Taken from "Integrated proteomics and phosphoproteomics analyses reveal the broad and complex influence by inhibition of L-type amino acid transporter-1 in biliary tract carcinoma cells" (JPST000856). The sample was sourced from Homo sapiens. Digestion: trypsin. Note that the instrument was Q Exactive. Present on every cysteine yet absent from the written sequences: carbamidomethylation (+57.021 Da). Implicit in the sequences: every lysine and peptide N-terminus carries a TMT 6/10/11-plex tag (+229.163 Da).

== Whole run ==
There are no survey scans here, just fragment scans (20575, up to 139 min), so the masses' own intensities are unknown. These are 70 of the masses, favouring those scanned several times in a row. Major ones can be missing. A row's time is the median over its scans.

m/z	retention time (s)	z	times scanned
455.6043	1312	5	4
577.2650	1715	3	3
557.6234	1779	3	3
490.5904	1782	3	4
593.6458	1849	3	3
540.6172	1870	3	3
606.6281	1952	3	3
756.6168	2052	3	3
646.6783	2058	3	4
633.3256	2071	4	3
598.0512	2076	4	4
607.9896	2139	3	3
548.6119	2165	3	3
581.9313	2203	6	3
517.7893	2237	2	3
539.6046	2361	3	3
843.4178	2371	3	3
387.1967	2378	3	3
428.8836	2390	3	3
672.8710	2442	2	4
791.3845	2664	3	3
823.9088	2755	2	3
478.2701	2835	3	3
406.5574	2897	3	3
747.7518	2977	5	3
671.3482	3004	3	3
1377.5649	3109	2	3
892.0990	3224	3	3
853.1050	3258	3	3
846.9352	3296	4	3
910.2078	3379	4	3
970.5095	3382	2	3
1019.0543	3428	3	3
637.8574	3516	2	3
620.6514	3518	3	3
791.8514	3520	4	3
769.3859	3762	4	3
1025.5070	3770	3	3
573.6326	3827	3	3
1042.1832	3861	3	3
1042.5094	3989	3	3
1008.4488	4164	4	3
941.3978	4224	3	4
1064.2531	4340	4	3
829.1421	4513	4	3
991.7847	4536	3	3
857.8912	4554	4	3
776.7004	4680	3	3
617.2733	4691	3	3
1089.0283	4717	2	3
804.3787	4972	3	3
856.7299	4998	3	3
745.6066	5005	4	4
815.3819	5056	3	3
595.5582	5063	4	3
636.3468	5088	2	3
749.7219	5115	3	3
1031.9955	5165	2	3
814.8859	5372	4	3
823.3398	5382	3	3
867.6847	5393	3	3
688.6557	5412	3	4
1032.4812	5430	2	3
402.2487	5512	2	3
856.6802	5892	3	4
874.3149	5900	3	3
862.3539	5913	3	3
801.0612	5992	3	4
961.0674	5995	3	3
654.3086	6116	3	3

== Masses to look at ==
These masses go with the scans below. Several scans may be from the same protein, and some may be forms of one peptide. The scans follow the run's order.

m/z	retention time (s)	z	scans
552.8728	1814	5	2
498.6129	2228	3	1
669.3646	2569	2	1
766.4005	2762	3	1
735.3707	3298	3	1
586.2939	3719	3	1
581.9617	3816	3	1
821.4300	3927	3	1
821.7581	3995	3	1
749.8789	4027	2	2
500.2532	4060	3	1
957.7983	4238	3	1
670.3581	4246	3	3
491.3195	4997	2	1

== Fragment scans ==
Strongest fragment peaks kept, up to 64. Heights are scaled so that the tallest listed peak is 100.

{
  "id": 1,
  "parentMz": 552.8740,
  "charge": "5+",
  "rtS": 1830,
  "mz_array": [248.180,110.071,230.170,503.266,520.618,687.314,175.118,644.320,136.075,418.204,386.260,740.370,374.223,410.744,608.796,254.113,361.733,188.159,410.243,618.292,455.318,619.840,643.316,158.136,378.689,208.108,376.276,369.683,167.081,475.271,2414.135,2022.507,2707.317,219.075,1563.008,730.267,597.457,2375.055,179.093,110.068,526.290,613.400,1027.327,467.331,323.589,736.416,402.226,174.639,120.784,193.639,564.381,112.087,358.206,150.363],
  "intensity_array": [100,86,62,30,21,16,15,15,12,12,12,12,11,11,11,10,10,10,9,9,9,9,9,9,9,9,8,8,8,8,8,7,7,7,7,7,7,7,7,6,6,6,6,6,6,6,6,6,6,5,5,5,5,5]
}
Peak labels: none
Top hit: not identified

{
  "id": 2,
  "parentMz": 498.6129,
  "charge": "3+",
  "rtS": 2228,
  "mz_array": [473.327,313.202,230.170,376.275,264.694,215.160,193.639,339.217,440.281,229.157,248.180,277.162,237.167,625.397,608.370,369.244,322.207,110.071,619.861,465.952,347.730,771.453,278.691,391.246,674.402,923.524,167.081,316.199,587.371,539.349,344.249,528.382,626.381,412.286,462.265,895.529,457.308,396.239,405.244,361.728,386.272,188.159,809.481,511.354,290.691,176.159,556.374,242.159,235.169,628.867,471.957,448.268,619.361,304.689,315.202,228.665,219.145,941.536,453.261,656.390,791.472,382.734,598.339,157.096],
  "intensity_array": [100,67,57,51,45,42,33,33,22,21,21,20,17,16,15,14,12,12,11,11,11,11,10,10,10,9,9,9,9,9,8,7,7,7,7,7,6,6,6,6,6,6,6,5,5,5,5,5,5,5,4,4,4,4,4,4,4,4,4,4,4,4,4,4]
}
Peak labels: 376.275 y1 +K; 473.327 y2 +P; 237.167 y2^2; 587.371 y3 +N; 674.402 y4 +S; 771.453 y5 +P; 386.272 b1 +R; 193.639 b1^2; 457.308 b2 +A; 229.157 b2^2; 556.374 b3 +V; 278.691 b3^2; 656.390 y4-18; 440.281 b2-17; 539.349 b3-17; 625.397 b4-98; 313.202 b4-98^2; 361.728 b5-98^2; 809.481 b6-98; 405.244 b6-98^2; 923.524 b7-98; 462.265 b7-98^2; 528.382 a3; 465.952 prec-98^3; 230.170 whole tag
Top hit: RAVS[Phospho]PSNPK
Assignment confidence: firm, 99%

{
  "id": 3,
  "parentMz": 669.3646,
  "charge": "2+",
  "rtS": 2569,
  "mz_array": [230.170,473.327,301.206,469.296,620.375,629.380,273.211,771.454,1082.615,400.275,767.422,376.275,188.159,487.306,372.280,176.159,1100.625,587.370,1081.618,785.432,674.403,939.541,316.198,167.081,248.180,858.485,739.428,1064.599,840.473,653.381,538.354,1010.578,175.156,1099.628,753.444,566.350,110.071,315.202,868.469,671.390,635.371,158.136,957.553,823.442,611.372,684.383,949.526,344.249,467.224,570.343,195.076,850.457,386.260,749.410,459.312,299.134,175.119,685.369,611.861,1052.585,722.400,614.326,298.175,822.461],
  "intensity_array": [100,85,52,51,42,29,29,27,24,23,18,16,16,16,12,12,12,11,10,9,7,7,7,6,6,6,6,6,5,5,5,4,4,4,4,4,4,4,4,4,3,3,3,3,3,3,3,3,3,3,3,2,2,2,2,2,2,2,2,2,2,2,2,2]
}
Relative to scan 2, the neutral mass is about 156.10 Da lighter. Shared peaks include scan 2's y1, y2, y3, y4 and y5. Moved by the same mass: scan 2's b2 to 301.206 (b1 here), b3 to 400.275 (b2 here).
Peak labels: 376.275 y1 +K; 473.327 y2 +P; 587.370 y3 +N; 674.403 y4 +S; 771.454 y5 +P; 301.206 b1 +A; 400.275 b2 +V; 570.343 y3-17; 753.444 y5-18; 840.473 y6-98; 939.541 y7-98; 469.296 b3-98; 566.350 b4-98; 653.381 b5-98; 767.422 b6-98; 273.211 a1; 372.280 a2; 620.375 prec-98^2; 299.134 internal PSN; 230.170 whole tag
Top hit: AVS[Phospho]PSNPK
Assignment confidence: firm, 99%

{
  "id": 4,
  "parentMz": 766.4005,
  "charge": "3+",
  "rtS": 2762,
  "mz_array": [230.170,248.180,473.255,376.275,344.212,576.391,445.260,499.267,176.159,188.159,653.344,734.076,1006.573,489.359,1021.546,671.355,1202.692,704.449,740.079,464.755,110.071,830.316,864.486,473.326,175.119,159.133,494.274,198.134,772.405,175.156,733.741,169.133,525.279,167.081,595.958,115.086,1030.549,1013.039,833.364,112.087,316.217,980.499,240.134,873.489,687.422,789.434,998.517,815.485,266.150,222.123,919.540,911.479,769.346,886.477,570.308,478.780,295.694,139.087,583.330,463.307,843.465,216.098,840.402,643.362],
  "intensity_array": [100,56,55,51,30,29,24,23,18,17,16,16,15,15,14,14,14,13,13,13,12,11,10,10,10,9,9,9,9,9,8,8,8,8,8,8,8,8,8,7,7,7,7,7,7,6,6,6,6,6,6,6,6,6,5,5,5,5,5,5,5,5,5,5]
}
Peak labels: 376.275 y1 +K; 489.359 y2 +L; 576.391 y3 +S; 704.449 y4 +Q; 919.540 y6 +SQ; 1006.573 y7 +S; 1202.692 y9 +PV; 344.212 b1 +N; 473.255 b2 +E; 570.308 b3 +P; 671.355 b4 +T; 772.405 b5 +T; 464.755 b6^2 +R; 687.422 y4-17; 815.485 y5-17; 653.344 b4-18; 911.479 b6-17; 499.267 b7-98^2; 316.217 a1; 445.260 a2; 643.362 a4; 733.741 prec-98^3; 216.098 internal SQ; 112.087 Imm-R-17; 230.170 whole tag; 734.076 prec-98^3+i
Top hit: NEPTTRS[Phospho]PVSSQQSLK
Assignment confidence: firm, 99%

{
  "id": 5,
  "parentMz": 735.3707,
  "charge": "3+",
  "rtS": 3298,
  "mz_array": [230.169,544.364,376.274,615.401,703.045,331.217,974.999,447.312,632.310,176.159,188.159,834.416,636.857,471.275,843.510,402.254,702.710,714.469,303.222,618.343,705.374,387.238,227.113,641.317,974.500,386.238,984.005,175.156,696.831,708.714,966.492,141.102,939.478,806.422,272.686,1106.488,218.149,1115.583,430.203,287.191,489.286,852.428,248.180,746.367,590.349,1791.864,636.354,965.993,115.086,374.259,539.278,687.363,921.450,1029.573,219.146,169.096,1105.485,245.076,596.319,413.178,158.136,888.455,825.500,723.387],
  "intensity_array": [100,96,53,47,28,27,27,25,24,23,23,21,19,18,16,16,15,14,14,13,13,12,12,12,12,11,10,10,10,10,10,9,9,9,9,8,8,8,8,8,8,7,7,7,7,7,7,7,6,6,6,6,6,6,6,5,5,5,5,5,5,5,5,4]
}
Peak labels: 376.274 y1 +K; 447.312 y2 +A; 544.364 y3 +P; 272.686 y3^2; 615.401 y4 +A; 714.469 y5 +V; 843.510 y6 +E; 1029.573 y8 +AD; 331.217 b1 +T; 402.254 b2 +A; 489.286 b3 +S; 636.354 b4 +F; 723.387 b5 +S; 852.428 b6 +E; 825.500 y6-18; 888.455 y15-98^2; 471.275 b3-18; 618.343 b4-18; 705.374 b5-18; 834.416 b6-18; 921.450 b7-98; 539.278 b8-98^2; 632.310 b10-98^2; 696.831 b11-98^2; 746.367 b12-98^2; 303.222 a1; 374.259 a2; 702.710 prec-98^3; 141.102 internal AP-28; 169.096 internal AP; 245.076 internal DE; 230.169 whole tag; 703.045 prec-98^3+i
Top hit: TASFSES[Phospho]RADEVAPAK
Assignment confidence: good, 95%
Next best: TASFS[Phospho]ESRADEVAPAK (speculative, 5%)

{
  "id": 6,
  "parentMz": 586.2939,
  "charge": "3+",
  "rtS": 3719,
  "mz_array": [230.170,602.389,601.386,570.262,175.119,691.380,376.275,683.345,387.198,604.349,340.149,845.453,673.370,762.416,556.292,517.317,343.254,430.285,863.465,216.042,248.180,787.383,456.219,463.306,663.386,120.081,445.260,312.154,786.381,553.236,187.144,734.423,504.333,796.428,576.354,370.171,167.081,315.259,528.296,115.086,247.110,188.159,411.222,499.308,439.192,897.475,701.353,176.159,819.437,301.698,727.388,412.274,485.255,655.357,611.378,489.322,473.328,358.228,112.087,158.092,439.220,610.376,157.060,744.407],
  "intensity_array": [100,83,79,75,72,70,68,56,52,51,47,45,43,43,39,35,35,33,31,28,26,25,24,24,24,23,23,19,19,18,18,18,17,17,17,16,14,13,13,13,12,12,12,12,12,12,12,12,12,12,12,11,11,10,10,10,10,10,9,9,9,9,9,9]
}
Peak labels: 175.119 y1 +R; 387.198 y3 +PD; 343.254 b1 +L; 430.285 b2 +S; 517.317 b3 +S; 604.349 b4 +S; 691.380 b5 +S; 762.416 b6 +A; 863.465 b7 +T; 158.092 y1-17; 370.171 y3-17; 456.219 y4-98; 570.262 y5-98; 683.345 y6-98; 796.428 y7-98; 439.192 y7-17^2; 897.475 y8-98; 412.274 b2-18; 499.308 b3-18; 673.370 b5-18; 744.407 b6-18; 845.453 b7-18; 315.259 a1; 489.322 a3; 576.354 a4; 663.386 a5; 734.423 a6; 112.087 Imm-R-17; 230.170 whole tag
Top hit: LSSSSATLLNS[Phospho]PDR
Assignment confidence: firm, 99%

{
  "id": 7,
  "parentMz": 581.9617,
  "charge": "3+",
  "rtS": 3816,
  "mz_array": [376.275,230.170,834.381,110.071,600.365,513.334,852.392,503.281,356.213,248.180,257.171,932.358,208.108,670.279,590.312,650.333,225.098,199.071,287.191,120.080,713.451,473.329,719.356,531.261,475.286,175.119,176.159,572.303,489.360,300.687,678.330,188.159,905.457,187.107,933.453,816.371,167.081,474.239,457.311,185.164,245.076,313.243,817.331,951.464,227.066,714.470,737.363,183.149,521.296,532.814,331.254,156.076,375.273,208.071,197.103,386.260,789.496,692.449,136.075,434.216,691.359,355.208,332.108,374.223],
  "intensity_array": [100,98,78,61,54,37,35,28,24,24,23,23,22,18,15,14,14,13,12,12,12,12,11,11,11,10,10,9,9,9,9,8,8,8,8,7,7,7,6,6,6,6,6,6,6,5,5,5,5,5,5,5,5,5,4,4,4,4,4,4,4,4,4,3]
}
Peak labels: none
Top hit: none found

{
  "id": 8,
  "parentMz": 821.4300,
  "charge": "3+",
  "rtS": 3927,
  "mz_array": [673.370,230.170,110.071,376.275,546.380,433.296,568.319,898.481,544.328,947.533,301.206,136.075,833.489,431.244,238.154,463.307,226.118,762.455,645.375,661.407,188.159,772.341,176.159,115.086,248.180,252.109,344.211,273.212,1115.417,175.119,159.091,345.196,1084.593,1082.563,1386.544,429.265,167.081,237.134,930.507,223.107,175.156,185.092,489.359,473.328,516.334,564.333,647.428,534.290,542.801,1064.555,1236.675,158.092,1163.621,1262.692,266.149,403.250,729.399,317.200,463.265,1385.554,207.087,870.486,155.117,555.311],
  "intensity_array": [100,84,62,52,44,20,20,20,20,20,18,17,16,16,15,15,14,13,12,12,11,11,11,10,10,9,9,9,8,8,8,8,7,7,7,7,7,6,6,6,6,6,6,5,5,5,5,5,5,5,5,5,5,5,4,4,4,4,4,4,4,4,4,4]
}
Peak labels: 376.275 y1 +K; 489.359 y2 +I; 546.380 y3 +G; 661.407 y4 +D; 762.455 y5 +T; 833.489 y6 +A; 947.533 y7 +N; 1084.593 y8 +H; 542.801 y8^2; 344.211 b1 +N; 431.244 b2 +S; 544.328 b3 +L; 673.370 b4 +E; 898.481 b6 +PQ; 930.507 y7-17; 534.290 y8-17^2; 1082.563 b8-98; 403.250 a2; 516.334 a3; 645.375 a4; 870.486 a6; 226.118 internal PQ; 237.134 internal VH; 252.109 internal HN; 110.071 Imm-H; 230.170 whole tag
Top hit: NSLEPQTT[Phospho]VVHNATDGIK
Assignment confidence: tentative, 55%
Next best: NSLEPQT[Phospho]TVVHNATDGIK (tentative, 45%)

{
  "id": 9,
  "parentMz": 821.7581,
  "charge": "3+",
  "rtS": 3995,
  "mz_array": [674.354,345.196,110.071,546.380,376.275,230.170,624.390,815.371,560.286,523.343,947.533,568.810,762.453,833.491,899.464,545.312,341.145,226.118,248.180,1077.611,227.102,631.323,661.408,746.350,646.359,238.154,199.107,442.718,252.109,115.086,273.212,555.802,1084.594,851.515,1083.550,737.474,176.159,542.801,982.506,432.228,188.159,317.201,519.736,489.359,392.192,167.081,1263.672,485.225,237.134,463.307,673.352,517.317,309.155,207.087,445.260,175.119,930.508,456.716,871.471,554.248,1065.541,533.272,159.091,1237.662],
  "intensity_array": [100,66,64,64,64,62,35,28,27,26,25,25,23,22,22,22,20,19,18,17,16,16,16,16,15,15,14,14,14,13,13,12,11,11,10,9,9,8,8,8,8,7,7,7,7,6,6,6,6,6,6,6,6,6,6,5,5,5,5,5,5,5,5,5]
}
Peak labels: 376.275 y1 +K; 489.359 y2 +I; 546.380 y3 +G; 661.408 y4 +D; 762.453 y5 +T; 833.491 y6 +A; 947.533 y7 +N; 1084.594 y8 +H; 542.801 y8^2; 345.196 b1 +N[Deamidated]; 930.508 y7-17; 982.506 b7-98; 1083.550 b8-98; 317.201 a1; 110.071 Imm-H; 230.170 whole tag
Top hit: N[Deamidated]S[Phospho]LEPQTTVVHNATDGIK
Assignment confidence: good, 90%

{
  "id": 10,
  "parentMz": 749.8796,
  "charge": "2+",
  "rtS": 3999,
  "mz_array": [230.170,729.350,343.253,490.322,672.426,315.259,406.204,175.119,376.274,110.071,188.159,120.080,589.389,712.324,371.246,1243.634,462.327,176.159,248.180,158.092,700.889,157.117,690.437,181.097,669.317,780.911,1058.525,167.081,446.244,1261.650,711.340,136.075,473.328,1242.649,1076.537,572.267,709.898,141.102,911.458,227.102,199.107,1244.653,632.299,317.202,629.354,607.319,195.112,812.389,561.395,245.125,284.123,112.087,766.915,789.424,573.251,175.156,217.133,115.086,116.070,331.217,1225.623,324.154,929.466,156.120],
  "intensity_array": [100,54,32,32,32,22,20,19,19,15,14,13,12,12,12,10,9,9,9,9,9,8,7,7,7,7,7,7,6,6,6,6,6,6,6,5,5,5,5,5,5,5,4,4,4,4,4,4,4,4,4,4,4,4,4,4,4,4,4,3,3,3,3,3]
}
Peak labels: 175.119 y1 +R; 406.204 y4 +GSS; 632.299 y6 +PE; 729.350 y7 +P; 343.253 b1 +L; 490.322 b2 +F; 589.389 b3 +V; 158.092 y1-17; 245.125 y2-17; 711.340 y7-18; 712.324 y7-17; 812.389 y8-98; 911.458 y9-98; 1058.525 y10-98; 672.426 b4-98; 315.259 a1; 462.327 a2; 561.395 a3; 700.889 prec-98^2; 195.112 internal PP; 199.107 internal PE-28; 227.102 internal PE; 284.123 internal PEG; 324.154 internal PPE; 112.087 Imm-R-17; 120.080 Imm-F; 230.170 whole tag
Top hit: LFVT[Phospho]PPEGSSR
Assignment confidence: firm, 99%

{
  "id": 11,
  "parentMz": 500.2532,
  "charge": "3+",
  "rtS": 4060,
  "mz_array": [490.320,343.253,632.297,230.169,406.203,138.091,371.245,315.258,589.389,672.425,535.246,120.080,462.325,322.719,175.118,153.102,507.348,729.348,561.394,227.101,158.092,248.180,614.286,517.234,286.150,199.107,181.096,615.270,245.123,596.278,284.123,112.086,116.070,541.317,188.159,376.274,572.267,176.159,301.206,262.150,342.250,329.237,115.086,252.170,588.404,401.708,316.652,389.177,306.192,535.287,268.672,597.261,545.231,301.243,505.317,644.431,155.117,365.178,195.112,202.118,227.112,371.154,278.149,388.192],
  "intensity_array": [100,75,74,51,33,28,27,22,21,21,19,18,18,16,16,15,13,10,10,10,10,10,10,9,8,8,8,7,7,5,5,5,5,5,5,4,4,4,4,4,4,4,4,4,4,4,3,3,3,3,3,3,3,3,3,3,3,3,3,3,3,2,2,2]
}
Same neutral mass as scan 10, at another charge. The peaks in common include scan 10's b1, b2, b3, y1, y4, y6 and y7.
Peak labels: 175.118 y1 +R; 262.150 y2 +S; 406.203 y4 +GS; 535.246 y5 +E; 632.297 y6 +P; 316.652 y6^2; 729.348 y7 +P; 365.178 y7^2; 343.253 b1 +L; 490.320 b2 +F; 589.389 b3 +V; 158.092 y1-17; 245.123 y2-17; 388.192 y4-18; 389.177 y4-17; 517.234 y5-18; 614.286 y6-18; 615.270 y6-17; 672.425 b4-98; 315.258 a1; 462.325 a2; 561.394 a3; 195.112 internal PP; 199.107 internal PE-28; 227.101 internal PE; 284.123 internal PEG; 371.154 internal PEGS; 112.086 Imm-R-17; 120.080 Imm-F; 230.169 whole tag
Top hit: LFVT[Phospho]PPEGSSR
Assignment confidence: firm, 99%

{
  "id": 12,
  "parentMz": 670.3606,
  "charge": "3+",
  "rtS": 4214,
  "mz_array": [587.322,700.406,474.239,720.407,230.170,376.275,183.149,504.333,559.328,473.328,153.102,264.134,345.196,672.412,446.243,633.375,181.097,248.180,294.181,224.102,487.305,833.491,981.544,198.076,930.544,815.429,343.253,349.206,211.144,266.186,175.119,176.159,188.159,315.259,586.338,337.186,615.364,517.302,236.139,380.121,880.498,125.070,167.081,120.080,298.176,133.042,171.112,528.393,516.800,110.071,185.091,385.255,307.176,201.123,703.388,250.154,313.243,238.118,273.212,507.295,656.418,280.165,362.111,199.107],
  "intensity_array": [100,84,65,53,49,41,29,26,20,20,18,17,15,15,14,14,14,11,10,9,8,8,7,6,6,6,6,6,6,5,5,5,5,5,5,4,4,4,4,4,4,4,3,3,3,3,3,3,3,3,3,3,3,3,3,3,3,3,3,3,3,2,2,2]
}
Peak labels: 376.275 y1 +K; 504.333 y2 +Q; 633.375 y3 +E; 720.407 y4 +S; 833.491 y5 +I; 930.544 y6 +P; 345.196 b1 +D; 474.239 b2 +E; 587.322 b3 +I; 700.406 b4 +L; 487.305 y2-17; 615.364 y3-18; 507.295 y7-98^2; 880.498 b6-18; 981.544 b7-98; 446.243 a2; 559.328 a3; 672.412 a4; 171.112 internal PT-28; 181.097 internal PT-18; 183.149 internal LP-28; 199.107 internal PT; 201.123 internal IS; 211.144 internal LP; 280.165 internal PIS-18; 298.176 internal PIS; 362.111 internal PTT[Phospho]-18; 380.121 internal PTT[Phospho]; 230.170 whole tag
Top hit: DEILPTT[Phospho]PISEQK
Assignment confidence: good, 90%
Next best: DEILPT[Phospho]TPISEQK (speculative, 5%)

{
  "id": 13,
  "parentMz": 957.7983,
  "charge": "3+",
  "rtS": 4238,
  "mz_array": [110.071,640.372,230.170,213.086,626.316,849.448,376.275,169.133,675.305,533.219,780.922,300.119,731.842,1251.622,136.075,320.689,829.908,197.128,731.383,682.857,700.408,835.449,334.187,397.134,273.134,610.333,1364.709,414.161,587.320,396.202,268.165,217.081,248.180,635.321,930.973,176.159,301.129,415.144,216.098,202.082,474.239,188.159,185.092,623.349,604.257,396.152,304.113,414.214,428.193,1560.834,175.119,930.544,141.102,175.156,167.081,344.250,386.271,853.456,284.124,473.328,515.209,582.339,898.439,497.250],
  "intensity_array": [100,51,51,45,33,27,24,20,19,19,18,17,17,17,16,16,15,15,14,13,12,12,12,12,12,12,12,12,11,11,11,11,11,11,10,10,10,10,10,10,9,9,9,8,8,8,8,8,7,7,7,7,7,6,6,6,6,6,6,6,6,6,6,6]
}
Peak labels: 533.219 y5; 604.257 y6 +A; 386.271 b1 +R; 675.305 b10^2; 731.842 b11^2 +L; 829.908 b13^2 +PV; 898.439 b14^2 +H; 216.098 y2-18; 217.081 y2-17; 304.113 y3-17; 515.209 y5-18; 640.372 b4-98; 320.689 b4-98^2; 1251.622 b10-98; 626.316 b10-98^2; 1364.709 b11-98; 682.857 b11-98^2; 731.383 b12-98^2; 1560.834 b13-98; 780.922 b13-98^2; 849.448 b14-98^2; 930.973 b15-98^2; 167.081 internal SP-18; 169.133 internal PV-28; 185.092 internal SP; 197.128 internal PV; 202.082 internal SN; 213.086 internal PD; 268.165 internal PVA; 273.134 internal HY-28; 284.124 internal APD; 300.119 internal SPD; 301.129 internal HY; 334.187 internal PVH; 414.161 internal PDSN; 414.214 internal HYI; 497.250 internal PVHY; 610.333 internal PVHYI; 110.071 Imm-H; 136.075 Imm-Y; 230.170 whole tag
Top hit: RGQS[Phospho]PQSSPDLPVHYIPVAPDSNT
Assignment confidence: good, 85%

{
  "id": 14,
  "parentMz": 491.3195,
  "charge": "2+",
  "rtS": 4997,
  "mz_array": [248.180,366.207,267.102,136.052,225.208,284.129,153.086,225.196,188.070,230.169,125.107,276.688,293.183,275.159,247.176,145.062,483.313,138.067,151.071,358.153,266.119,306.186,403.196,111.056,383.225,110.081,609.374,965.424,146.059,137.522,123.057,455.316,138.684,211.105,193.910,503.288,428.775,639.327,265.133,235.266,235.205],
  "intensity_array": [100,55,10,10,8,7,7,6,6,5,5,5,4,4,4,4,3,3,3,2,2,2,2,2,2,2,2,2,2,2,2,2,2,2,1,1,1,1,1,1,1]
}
Peak labels: none
Top hit: none found

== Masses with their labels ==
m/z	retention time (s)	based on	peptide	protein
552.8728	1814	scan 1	unknown	-
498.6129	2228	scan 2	RAVS[Phospho]PSNPK	MAP7
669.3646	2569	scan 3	AVS[Phospho]PSNPK	MAP7
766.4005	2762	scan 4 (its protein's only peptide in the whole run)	NEPTTRS[Phospho]PVSSQQSLK	GCC2 (rests on one peptide)
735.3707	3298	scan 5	TASFSES[Phospho]RADEVAPAK (site uncertain)	ACLY
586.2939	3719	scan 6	LSSSSATLLNS[Phospho]PDR	MAP7
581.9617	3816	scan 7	unknown	-
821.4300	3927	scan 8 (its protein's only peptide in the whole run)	NSLEPQTT[Phospho]VVHNATDGIK (site uncertain)	CAMK2G (rests on one peptide)
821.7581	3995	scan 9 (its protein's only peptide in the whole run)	N[Deamidated]S[Phospho]LEPQTTVVHNATDGIK	CAMK2G (rests on one peptide)
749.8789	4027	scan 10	LFVT[Phospho]PPEGSSR	MAP7
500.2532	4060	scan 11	LFVT[Phospho]PPEGSSR	MAP7
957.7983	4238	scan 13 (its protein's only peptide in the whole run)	RGQS[Phospho]PQSSPDLPVHYIPVAPDSNT	CXCL16 (rests on one peptide)
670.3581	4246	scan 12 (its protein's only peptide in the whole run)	DEILPTT[Phospho]PISEQK (site uncertain)	RPS3 (rests on one peptide)
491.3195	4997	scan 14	unknown	-

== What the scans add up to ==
- Scans 2, 3, 6, 10 and 11: 4 peptides of Ensconsin (MAP7, Q14244). These scans cover residues 199-212, 274-284 and 312-320 of its 749 residues.